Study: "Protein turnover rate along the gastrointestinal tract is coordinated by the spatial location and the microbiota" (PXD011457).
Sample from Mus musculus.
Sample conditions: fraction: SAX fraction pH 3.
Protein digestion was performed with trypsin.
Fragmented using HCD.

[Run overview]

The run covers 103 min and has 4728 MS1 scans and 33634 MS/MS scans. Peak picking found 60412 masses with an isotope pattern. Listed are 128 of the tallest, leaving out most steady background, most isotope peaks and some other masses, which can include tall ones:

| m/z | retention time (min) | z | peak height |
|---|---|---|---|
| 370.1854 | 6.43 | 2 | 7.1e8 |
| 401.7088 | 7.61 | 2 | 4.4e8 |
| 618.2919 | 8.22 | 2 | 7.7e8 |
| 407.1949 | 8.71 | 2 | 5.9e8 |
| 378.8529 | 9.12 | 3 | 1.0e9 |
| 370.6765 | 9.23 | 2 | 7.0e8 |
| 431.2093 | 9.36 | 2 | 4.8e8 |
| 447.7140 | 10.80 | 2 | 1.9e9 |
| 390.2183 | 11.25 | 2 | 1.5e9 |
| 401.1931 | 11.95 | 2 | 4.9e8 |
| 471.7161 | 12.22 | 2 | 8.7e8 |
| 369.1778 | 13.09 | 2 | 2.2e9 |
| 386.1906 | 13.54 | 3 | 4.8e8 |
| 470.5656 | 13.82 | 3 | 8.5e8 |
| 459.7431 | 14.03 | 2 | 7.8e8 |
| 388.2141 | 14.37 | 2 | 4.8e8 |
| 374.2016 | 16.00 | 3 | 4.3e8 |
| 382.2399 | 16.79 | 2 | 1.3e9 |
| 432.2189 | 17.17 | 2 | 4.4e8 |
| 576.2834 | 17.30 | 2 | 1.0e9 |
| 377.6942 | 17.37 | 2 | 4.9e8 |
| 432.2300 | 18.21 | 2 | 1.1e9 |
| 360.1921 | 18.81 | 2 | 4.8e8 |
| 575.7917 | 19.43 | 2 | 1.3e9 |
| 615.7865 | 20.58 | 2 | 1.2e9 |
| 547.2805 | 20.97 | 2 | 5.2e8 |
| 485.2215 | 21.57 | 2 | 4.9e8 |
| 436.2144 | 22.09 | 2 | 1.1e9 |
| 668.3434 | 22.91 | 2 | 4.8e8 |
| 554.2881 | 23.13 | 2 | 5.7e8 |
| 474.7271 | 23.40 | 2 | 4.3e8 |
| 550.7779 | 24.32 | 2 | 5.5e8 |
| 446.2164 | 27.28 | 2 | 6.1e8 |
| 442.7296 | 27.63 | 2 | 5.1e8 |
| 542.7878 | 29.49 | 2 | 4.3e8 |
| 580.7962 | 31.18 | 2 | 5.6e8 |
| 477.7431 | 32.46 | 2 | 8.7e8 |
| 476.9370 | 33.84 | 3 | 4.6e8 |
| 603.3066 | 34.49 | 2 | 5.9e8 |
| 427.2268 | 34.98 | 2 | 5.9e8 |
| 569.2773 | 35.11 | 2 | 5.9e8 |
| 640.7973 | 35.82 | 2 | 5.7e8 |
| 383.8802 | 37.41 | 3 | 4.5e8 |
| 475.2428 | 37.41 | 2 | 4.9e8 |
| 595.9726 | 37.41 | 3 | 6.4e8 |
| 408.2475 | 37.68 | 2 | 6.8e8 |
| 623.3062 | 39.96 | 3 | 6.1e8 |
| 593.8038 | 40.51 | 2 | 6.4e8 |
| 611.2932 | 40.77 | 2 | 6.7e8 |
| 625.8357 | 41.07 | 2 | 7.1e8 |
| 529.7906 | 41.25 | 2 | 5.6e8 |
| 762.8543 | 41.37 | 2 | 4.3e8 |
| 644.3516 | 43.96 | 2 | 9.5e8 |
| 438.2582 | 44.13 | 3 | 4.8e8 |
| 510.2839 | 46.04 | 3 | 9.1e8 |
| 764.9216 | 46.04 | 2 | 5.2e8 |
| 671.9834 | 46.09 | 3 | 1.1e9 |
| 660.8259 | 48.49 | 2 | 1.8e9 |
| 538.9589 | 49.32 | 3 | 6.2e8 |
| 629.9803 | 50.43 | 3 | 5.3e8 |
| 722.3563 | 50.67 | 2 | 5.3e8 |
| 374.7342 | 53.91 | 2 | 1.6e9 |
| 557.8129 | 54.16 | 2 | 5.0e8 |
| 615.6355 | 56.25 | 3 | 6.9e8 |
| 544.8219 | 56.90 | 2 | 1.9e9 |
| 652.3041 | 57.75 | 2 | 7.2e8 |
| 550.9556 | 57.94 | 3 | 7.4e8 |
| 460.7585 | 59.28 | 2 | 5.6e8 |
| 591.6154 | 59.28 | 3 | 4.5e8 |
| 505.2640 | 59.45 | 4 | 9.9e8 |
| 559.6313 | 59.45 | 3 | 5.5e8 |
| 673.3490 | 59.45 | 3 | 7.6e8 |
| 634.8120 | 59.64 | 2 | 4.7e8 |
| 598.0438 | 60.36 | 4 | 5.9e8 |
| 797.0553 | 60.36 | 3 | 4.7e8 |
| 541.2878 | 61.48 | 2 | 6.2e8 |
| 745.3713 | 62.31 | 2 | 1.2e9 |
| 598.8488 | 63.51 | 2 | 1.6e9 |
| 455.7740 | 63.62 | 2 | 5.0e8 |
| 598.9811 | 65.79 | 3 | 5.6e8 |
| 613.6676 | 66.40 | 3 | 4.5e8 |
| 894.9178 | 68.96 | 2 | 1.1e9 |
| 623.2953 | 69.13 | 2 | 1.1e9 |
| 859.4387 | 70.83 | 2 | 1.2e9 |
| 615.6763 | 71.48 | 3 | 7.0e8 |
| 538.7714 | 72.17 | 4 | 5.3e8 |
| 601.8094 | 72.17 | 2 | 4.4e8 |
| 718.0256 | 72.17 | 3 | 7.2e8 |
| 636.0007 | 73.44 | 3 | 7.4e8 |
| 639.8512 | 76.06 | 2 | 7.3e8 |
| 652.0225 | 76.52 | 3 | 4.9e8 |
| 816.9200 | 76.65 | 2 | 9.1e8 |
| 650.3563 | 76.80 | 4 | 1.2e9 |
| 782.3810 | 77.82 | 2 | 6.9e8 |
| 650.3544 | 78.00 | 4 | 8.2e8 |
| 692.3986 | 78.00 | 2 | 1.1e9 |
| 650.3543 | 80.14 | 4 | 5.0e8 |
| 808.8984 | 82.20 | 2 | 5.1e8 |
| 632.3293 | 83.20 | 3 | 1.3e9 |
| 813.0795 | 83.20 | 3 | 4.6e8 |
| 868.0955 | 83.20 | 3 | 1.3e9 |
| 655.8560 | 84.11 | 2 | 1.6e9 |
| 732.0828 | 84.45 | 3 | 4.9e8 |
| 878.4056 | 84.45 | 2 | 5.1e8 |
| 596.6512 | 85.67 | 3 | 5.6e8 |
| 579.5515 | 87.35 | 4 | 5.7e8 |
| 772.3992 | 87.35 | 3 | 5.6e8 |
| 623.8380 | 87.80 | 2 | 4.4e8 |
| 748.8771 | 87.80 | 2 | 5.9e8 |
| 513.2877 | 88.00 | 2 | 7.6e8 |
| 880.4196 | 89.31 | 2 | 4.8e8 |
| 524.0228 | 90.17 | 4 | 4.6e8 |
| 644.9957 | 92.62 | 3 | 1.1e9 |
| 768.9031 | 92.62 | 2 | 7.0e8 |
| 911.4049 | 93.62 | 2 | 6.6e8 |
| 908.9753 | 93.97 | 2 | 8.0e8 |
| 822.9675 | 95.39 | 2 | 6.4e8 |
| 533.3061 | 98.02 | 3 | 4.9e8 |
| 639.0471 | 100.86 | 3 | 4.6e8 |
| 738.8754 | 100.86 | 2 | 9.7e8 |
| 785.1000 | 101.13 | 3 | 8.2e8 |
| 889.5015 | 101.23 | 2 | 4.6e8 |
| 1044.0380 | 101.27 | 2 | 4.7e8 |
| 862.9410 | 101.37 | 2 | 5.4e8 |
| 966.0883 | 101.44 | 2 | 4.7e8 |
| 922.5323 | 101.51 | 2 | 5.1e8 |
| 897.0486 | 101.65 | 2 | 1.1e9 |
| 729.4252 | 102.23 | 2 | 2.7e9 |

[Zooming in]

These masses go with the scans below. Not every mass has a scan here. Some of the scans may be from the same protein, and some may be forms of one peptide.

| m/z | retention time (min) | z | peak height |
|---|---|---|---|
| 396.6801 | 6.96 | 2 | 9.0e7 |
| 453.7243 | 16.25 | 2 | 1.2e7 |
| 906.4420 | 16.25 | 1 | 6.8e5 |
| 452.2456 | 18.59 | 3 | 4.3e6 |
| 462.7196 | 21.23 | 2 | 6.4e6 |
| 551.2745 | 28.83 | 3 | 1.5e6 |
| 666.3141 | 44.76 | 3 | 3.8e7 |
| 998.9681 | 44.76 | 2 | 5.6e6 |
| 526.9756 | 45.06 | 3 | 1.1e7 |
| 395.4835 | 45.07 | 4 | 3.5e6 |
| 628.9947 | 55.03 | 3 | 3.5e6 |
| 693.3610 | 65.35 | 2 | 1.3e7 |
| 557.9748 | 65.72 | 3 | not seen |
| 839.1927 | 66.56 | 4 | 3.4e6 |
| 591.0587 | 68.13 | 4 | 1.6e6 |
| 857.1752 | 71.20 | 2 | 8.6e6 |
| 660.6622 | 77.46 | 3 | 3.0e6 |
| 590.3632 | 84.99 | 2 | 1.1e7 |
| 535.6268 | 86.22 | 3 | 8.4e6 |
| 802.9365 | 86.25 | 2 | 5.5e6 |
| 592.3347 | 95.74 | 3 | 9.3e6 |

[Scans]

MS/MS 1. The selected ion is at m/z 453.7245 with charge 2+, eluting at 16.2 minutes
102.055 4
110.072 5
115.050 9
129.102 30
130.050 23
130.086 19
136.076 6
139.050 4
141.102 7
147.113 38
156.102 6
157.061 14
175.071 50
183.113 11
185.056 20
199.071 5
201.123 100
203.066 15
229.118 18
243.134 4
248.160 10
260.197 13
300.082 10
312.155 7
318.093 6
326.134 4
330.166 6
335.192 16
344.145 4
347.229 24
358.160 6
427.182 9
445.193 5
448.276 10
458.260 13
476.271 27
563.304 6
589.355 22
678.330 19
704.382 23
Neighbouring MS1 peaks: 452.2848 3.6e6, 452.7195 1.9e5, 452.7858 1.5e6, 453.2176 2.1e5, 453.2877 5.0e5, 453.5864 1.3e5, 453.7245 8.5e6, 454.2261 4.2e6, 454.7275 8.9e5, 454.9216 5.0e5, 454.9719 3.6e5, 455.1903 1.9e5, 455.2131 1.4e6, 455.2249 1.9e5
Peptide: DLDDISTK
Match confidence: 99%
Could also be: none in contention
Assignments: a_2 (201.123); y_1 (147.113); y_1-H2O (129.102); y_1-NH3 (130.086); y_6 (678.330); b_2 (229.118); y_3 (335.192); y_2 (248.160); y_4 (448.276); y_5 (563.304); b_3 (344.145); b_3-H2O (326.134)

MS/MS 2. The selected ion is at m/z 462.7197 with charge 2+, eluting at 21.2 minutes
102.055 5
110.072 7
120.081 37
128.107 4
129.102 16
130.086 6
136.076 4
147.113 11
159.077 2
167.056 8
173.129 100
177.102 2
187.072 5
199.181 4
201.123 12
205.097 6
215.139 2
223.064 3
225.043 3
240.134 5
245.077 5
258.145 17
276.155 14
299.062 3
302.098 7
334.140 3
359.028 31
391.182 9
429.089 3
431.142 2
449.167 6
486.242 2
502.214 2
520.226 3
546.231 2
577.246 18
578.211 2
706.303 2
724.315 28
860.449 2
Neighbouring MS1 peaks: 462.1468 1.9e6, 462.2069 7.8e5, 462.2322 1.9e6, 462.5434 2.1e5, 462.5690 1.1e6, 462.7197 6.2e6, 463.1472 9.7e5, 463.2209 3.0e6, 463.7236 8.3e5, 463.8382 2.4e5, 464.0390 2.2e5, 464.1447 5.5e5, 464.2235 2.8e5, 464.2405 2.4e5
Peptide: SLFGEDEK
Match confidence: 99%
Could also be: none in contention
Assignments: a_2 (173.129); immonium F (120.081); y_6 (724.315); y_5 (577.246); y_2-H2O (258.145); y_1-H2O (129.102); y_2 (276.155); b_2 (201.123); y_1 (147.113); y_3 (391.182); internal-GED (302.098); internal-FGED (449.167); y_1-NH3 (130.086); internal-FG (205.097); internal-ED (245.077); immonium E (102.055); internal-GE (187.072); internal-FGE (334.140); y_4 (520.226); y_4-H2O (502.214); internal-FG-CO (177.102); y_6-H2O (706.303); internal-GE-CO (159.077); internal-GEDE (431.142)

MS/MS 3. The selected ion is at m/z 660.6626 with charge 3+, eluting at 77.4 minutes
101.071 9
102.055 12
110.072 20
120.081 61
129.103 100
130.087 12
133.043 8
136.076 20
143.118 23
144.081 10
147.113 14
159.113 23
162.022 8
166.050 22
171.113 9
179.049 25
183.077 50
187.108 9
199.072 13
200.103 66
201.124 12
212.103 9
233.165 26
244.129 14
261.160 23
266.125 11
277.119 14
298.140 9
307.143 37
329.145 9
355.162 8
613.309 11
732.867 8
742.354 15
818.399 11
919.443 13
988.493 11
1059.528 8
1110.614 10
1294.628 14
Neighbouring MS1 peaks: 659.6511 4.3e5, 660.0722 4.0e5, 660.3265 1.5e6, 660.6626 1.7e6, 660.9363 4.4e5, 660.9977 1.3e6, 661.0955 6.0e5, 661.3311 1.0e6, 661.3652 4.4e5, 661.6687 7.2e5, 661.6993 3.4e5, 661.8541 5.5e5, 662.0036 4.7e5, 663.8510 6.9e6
Peptide: AQESVGIFEVTHQFVKC[+57.0215] via the M+1 peak
Match confidence: 99%
Could also be: none in contention
Assignments: b_2 (200.103); immonium F (120.081); b_2-NH3 (183.077); y_2 (307.143); y_1 (179.049); immonium H (110.072); internal-SVG (244.129); y_10 (1294.628); y_7 (919.443); immonium E (102.055); y_6 (818.399); immonium Q (101.071); b_3 (329.145); y_12 2+ (732.867); immonium C(cam) (133.043)

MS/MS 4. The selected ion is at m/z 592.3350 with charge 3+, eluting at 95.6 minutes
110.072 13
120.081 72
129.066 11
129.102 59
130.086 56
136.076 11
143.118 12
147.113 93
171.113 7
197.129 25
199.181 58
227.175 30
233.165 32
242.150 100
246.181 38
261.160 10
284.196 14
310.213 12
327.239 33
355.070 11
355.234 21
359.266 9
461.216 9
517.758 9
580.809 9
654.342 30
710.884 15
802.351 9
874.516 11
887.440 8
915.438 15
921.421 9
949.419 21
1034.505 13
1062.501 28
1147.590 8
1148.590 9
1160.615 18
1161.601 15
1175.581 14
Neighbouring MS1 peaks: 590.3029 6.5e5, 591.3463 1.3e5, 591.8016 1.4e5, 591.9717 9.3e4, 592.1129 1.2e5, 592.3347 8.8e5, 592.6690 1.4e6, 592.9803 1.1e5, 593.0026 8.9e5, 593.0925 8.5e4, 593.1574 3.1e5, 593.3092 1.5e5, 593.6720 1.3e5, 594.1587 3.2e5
Peptide: AGLILFGNDDRMLLVK
Match confidence: 99%
Could also be: none in contention
Assignments: b_3 (242.150); y_1 (147.113); immonium F (120.081); y_1-H2O (129.102); internal-LI-CO (199.181); y_1-NH3 (130.086); y_2 (246.181); a_4 (327.239); internal-LF-CO (233.165); y_11 2+ (654.342); internal-LI (227.175); b_4 (355.234); y_10 (1160.615); y_12 2+ (710.884); internal-GLI (284.196); internal-GL-CO (143.118); b_2 (129.066); y_7 (874.516); internal-LF (261.160); y_3 (359.266); y_10 2+ (580.809); internal-GL (171.113)

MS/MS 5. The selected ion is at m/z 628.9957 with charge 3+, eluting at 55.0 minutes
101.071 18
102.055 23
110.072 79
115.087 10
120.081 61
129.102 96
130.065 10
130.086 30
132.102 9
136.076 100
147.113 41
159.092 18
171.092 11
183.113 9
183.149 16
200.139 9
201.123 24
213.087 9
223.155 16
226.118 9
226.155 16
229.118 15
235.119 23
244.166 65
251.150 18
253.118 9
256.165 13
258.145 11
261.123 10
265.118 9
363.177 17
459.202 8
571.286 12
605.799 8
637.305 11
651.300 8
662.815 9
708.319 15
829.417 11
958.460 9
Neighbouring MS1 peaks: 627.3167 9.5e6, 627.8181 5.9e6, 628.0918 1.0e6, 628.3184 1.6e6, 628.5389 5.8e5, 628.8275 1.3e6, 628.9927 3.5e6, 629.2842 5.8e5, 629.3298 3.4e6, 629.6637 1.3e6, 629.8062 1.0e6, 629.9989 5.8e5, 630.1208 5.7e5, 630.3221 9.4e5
Peptide: HLLRETFEDC[+57.0215]NLLPK
Match confidence: 90%
Could also be: none in contention
Assignments: y_1-H2O (129.102); immonium H (110.072); y_2 (244.166); immonium F (120.081); y_1 (147.113); y_1-NH3 (130.086); immonium E (102.055); b_2 (251.150); y_2-H2O (226.155); a_2 (223.155); b_11 2+ (708.319); b_9 2+ (571.286); b_10 2+ (651.300)

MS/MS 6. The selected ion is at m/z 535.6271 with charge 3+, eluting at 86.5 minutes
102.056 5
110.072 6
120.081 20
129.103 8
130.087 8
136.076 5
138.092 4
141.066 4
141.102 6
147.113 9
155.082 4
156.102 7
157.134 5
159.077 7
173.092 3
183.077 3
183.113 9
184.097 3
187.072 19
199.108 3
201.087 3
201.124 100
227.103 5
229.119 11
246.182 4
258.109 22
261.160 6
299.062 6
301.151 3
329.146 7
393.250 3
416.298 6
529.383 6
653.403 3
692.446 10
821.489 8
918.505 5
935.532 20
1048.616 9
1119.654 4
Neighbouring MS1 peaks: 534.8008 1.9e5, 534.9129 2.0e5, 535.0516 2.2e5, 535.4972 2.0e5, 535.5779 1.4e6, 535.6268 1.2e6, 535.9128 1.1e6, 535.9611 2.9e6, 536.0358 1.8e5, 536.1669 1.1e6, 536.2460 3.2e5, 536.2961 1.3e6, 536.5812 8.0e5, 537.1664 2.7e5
Peptide: DLGEAALNEYLRIK
Match confidence: 99%
Could also be: none in contention
Assignments: a_2 (201.124); internal-GEA (258.109); y_7 (935.532); internal-GE (187.072); b_2 (229.119); y_5 (692.446); y_8 (1048.616); y_1 (147.113); y_1-H2O (129.103); y_6 (821.489); y_1-NH3 (130.087); internal-GE-CO (159.077); internal-GEAA (329.146); y_4 (529.383); y_3 (416.298); immonium E (102.056); immonium Y (136.076); y_7-NH3 (918.505); y_9 (1119.654); internal-EA-H2O (183.077); internal-EA-CO (173.092); internal-EA (201.087)

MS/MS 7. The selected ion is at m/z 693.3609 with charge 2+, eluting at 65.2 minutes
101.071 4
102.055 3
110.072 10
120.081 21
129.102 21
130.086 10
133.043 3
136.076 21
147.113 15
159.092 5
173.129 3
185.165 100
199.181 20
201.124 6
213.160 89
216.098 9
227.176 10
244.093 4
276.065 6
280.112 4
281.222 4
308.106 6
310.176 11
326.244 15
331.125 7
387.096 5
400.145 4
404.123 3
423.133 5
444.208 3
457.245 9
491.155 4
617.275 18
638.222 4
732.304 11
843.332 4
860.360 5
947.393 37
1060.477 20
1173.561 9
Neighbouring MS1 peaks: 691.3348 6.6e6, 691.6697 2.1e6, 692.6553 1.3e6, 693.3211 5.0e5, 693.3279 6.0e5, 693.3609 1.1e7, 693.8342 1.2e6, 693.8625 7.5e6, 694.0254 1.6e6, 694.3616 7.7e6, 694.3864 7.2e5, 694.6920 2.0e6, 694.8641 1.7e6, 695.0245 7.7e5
Peptide: LVILSQDC[+57.0215]FYK
Match confidence: 99%
Could also be: none in contention
Assignments: a_2 (185.165); b_2 (213.160); y_7 (947.393); y_1-H2O (129.102); immonium Y (136.076); immonium F (120.081); internal-IL-CO (199.181); y_8 (1060.477); y_4 (617.275); y_1 (147.113); b_3 (326.244); y_5 (732.304); y_2 (310.176); internal-IL (227.176); y_1-NH3 (130.086); y_9 (1173.561); y_3 (457.245); internal-SQ (216.098); internal-SQD (331.125); internal-C[+57.0215]F (308.106); internal-LS (201.124); internal-DC[+57.0215] (276.065); y_6 (860.360); internal-DC[+57.0215]F (423.133); y_6-NH3 (843.332); internal-C[+57.0215]F-CO (280.112); immonium Q (101.071); internal-SQDC[+57.0215] (491.155); internal-QD (244.093); internal-LSQD (444.208); internal-QDC[+57.0215] (404.123); internal-LS-CO (173.129); immonium C(cam) (133.043)

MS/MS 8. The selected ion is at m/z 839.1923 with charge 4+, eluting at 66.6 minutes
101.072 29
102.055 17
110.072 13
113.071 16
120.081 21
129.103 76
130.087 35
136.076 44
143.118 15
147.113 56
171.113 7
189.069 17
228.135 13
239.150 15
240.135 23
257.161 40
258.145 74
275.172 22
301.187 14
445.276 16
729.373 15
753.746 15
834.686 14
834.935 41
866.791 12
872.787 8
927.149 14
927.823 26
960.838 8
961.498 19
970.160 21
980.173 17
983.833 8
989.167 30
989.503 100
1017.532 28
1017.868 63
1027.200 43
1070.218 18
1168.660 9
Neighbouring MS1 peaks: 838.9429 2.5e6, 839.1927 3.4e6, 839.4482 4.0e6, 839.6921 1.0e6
Peptide: GMVQAVRLIAEGTAPRRPQPEEGATYEGIQK via the M+1 peak
Match confidence: 90%
Could also be: none in contention
Assignments: b_28 3+ iso1 (989.503); y_1-H2O (129.103); y_2-NH3 (258.145); y_1 (147.113); immonium Y (136.076); parent-NH3 4+ iso1 (834.935); y_2-H2O (257.161); y_1-NH3 (130.087); b_28 3+ (989.167); immonium Q (101.072); y_2 (275.172); b_27 3+ (970.160); b_2 (189.069); immonium E (102.055); y_4 (445.276); b_26 3+ (927.149); parent-NH3 4+ (834.686); b_11 (1168.660); b_25 3+ (872.787)

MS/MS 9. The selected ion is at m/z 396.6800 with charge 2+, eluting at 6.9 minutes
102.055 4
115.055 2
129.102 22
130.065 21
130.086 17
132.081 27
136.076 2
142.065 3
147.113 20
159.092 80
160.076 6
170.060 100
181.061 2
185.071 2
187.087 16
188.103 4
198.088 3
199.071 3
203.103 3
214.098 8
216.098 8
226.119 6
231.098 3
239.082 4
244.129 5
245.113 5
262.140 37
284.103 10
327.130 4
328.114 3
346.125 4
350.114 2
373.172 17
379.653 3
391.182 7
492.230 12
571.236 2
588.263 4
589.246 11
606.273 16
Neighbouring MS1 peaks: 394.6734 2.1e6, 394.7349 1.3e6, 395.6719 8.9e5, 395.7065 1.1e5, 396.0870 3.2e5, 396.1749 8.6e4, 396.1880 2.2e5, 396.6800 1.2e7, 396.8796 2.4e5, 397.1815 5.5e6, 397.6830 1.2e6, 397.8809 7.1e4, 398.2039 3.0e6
Peptide: WADSADK
Match confidence: 60%
Could also be: something else (40%)
Assignments: immonium W (159.092); y_2 (262.140); y_1-H2O (129.102); y_1 (147.113); y_1-NH3 (130.086); y_6 (606.273); y_6-NH3 (589.246); y_2-H2O (244.129); y_2-NH3 (245.113); y_6-H2O (588.263)

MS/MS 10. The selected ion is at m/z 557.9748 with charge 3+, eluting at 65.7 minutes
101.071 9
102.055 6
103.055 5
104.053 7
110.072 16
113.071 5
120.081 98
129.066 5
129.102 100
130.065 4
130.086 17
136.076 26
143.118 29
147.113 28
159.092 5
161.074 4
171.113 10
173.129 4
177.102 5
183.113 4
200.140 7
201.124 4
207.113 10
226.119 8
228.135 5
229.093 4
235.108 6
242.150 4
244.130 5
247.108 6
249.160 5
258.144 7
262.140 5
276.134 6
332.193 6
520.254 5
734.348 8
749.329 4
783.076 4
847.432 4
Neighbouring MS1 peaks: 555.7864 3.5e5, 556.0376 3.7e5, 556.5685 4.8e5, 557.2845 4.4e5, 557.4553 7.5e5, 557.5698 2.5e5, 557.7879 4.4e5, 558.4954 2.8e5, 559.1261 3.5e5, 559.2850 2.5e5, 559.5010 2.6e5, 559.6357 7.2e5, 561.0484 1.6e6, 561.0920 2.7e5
Peptide: [+57.0215]-VADKIQLINNMLDK
Match confidence: 30%
Could also be: something else (70%)
Assignments: a_1 (129.102); y_1 (147.113); y_1-NH3 (130.086); immonium Q (101.071); y_6 (734.348); immonium M (104.053); a_2 (200.140); y_2 (262.140); b_2 (228.135); y_2-H2O (244.130); y_7 (847.432)

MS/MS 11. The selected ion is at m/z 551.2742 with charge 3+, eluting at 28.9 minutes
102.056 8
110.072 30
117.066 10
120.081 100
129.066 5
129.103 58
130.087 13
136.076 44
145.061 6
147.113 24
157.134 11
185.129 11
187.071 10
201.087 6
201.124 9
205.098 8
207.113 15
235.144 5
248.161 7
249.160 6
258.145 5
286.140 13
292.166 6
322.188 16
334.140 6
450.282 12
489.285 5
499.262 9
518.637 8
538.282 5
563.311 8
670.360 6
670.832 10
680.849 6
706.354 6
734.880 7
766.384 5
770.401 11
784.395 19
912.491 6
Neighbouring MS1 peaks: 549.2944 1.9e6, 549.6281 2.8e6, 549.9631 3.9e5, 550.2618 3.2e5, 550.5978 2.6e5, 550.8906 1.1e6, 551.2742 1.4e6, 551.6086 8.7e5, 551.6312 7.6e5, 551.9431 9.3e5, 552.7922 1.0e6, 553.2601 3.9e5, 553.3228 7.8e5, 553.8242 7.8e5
Peptide: GSFGEVYKGIDNHTK
Match confidence: 99%
Could also be: none in contention
Assignments: immonium F (120.081); y_1-H2O (129.103); immonium Y (136.076); immonium H (110.072); y_1 (147.113); y_7 (784.395); internal-GEV (286.140); y_1-NH3 (130.087); a_2 (117.066); internal-GE (187.071); y_4 (499.262); internal-FG (205.098); immonium E (102.056); y_2 (248.161); y_8 (912.491); internal-FGE (334.140); b_2 (145.061); internal-YK (292.166); y_12 2+ (680.849); y_7-H2O (766.384); y_9 2+ (538.282)

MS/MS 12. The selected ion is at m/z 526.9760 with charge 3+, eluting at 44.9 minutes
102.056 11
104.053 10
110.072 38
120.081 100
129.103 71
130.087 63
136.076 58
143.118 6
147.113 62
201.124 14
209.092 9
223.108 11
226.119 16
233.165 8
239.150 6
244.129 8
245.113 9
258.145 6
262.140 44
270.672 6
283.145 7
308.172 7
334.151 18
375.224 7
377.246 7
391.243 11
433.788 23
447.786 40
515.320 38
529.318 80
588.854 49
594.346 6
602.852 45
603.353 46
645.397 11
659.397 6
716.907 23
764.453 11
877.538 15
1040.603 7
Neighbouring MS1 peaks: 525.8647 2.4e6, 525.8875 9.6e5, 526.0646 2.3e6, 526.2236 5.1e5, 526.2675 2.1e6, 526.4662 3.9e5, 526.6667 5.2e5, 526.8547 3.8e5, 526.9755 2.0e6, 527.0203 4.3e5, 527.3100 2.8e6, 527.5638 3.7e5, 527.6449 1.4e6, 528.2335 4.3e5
Peptide: VRQRAVALYFIDK
Match confidence: 99%
Could also be: none in contention
Assignments: immonium F (120.081); b_9 2+ (529.318); y_1-H2O (129.103); y_1-NH3 (130.087); y_1 (147.113); immonium Y (136.076); b_10 2+ iso1 (603.353); b_10 2+ (602.852); y_2 (262.140); b_8 2+ (447.786); b_12 2+ (716.907); b_8-NH3 (877.538); b_7 2+ (391.243); b_7-NH3 (764.453); y_2-NH3 (245.113); y_2-H2O (244.129); y_3 (375.224); b_9-NH3 (1040.603); b_2-NH3 (239.150); b_5-NH3 (594.346); b_11 2+ (659.397); b_4 2+ (270.672)

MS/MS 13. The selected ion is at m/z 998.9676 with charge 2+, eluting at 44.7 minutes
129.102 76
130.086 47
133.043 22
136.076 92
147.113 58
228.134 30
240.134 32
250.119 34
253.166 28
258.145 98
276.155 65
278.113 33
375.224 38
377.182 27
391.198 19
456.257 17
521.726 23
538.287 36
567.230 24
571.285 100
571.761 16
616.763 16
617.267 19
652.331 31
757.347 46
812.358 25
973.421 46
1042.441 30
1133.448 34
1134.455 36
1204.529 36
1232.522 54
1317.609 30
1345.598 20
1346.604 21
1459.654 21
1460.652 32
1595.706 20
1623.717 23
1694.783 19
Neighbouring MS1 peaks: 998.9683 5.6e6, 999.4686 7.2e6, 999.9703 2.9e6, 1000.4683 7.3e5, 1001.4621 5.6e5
Peptide: LRGEDGESEC[+57.0215]VINYVEK
Match confidence: 99%
Could also be: none in contention
Assignments: b_5 (571.285); y_2-H2O (258.145); immonium Y (136.076); y_1-H2O (129.102); y_2 (276.155); y_1 (147.113); b_11 (1232.522); y_1-NH3 (130.086); b_7 (757.347); b_9 (973.421); y_3 (375.224); y_4 (538.287); a_11 (1204.529); b_10 iso1 (1134.455); b_10 (1133.448); internal-NY-CO (250.119); internal-NY (278.113); b_13 iso1 (1460.652); y_5 (652.331); internal-IN (228.134); a_12 (1317.609); b_2-NH3 (253.166); internal-NYV (377.182); b_10 2+ (567.230); immonium C(cam) (133.043); b_12 iso1 (1346.604); b_13 (1459.654); b_12 (1345.598); b_11 2+ iso1 (617.267); internal-INY (391.198); b_4 (456.257); b_11 2+ (616.763)

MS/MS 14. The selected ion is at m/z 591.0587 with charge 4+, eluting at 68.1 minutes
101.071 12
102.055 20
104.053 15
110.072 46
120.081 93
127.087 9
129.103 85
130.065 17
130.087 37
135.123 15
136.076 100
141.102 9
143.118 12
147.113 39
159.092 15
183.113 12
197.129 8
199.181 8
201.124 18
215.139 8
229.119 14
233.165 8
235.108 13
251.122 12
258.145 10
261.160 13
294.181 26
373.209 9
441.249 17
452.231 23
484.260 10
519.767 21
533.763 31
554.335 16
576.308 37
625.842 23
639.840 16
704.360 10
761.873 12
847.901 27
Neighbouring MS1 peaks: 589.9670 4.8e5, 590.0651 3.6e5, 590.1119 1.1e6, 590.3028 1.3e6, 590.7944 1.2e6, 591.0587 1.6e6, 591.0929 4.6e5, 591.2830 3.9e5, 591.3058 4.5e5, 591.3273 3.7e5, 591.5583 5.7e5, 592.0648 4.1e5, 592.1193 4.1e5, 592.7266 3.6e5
Peptide: YRQQGRNYIVEDGDIIFFK
Match confidence: 90%
Could also be: none in contention
Assignments: immonium Y (136.076); immonium F (120.081); y_1-H2O (129.103); y_1 (147.113); y_1-NH3 (130.087); b_8 2+ (533.763); b_14 2+ (847.901); y_2 (294.181); b_7 2+ (452.231); immonium E (102.055); internal-VE-CO (201.124); y_3 (441.249); b_10 2+ (639.840); y_4 (554.335); internal-VE (229.119); internal-IF (261.160); b_12 2+ (761.873); immonium Q (101.071); b_11 2+ (704.360); internal-IF-CO (233.165)

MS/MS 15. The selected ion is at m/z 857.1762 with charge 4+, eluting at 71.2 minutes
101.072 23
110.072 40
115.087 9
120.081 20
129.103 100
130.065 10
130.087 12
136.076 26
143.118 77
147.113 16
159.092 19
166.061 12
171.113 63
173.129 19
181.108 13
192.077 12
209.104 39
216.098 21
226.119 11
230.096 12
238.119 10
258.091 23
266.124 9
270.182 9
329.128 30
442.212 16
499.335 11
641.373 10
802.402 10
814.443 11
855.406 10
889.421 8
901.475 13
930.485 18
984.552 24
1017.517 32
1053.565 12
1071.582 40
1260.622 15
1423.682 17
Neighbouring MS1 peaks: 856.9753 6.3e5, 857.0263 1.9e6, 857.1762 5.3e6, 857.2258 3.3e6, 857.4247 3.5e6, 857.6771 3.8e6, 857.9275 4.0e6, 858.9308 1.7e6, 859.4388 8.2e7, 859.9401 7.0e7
Peptide: no peptide assigned

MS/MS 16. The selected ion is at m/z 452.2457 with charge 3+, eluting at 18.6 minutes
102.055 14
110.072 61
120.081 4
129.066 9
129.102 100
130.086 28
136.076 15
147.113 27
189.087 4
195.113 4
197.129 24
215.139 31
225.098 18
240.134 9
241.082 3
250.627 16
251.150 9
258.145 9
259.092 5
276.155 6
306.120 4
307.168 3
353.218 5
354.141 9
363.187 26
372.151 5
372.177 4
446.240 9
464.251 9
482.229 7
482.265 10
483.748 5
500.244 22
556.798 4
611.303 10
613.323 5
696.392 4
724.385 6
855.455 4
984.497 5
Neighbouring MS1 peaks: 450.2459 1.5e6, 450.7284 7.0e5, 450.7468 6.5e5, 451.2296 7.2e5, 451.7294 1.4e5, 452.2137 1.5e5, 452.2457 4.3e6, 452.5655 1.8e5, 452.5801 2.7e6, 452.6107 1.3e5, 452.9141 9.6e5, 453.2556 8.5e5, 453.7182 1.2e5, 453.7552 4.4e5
Peptide: EIKEELLHSEK
Match confidence: 99%
Could also be: none in contention
Assignments: y_1-H2O (129.102); immonium H (110.072); a_2 (215.139); y_1-NH3 (130.086); y_1 (147.113); y_3 (363.187); y_4 (500.244); internal-HS (225.098); y_4 2+ (250.627); a_1 (102.055); b_5-H2O (611.303); b_4-H2O (482.265); internal-LH (251.150); parent-H2O 3+ (446.240); y_2-H2O (258.145); internal-HSE (354.141); b_6-H2O (724.385); y_2 (276.155); y_5 (613.323); y_8 (984.497); y_8-H2O 2+ (483.748); internal-EE (259.092); b_3-H2O (353.218); internal-EEL (372.177); y_7 (855.455); y_9 2+ (556.798); y_5 2+ (307.168); internal-EE-H2O (241.082)

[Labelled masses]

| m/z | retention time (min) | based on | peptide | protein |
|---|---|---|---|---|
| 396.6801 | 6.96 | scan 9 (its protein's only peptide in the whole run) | WADSADK (uncertain) | Mpzl2, if the peptide is right (rests on one peptide) |
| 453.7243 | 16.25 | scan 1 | DLDDISTK | Fibp |
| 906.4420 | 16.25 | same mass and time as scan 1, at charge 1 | DLDDISTK | Fibp |
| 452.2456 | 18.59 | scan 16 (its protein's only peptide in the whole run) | EIKEELLHSEK | Ddx56 (rests on one peptide) |
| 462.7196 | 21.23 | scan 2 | SLFGEDEK | Cpsf2 |
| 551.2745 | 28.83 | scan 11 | GSFGEVYKGIDNHTK | Stk25 |
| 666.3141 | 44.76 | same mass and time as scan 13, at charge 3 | LRGEDGESEC[+57.0215]VINYVEK | Aldh1l1 |
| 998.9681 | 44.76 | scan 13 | LRGEDGESEC[+57.0215]VINYVEK | Aldh1l1 |
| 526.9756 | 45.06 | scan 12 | VRQRAVALYFIDK | Top1 |
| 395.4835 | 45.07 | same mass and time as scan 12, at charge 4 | VRQRAVALYFIDK | Top1 |
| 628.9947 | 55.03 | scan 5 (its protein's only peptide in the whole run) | HLLRETFEDC[+57.0215]NLLPK | Asns (rests on one peptide) |
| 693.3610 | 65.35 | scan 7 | LVILSQDC[+57.0215]FYK | Uck1 |
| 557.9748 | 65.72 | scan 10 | [+57.0215]-VADKIQLINNMLDK (only a guess) | Pgk1, if the peptide is right |
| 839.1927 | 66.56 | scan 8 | GMVQAVRLIAEGTAPRRPQPEEGATYEGIQK via the M+1 peak | Aldh1l1 |
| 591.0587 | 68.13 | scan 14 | YRQQGRNYIVEDGDIIFFK | Ola1 |
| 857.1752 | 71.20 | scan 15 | no label | - |
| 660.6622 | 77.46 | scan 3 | AQESVGIFEVTHQFVKC[+57.0215] via the M+1 peak | Czib |
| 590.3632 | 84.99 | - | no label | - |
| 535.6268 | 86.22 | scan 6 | DLGEAALNEYLRIK | Aldh1l1 |
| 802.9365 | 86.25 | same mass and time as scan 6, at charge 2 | DLGEAALNEYLRIK | Aldh1l1 |
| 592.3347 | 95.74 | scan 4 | AGLILFGNDDRMLLVK | Aldh1l1 |

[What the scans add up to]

- Scans 4, 6, 8 and 13: 4 peptides of Cytosolic 10-formyltetrahydrofolate dehydrogenase (Aldh1l1, Q8R0Y6). These scans cover residues 175-205, 275-290, 395-411 and 883-896 of its 902 residues.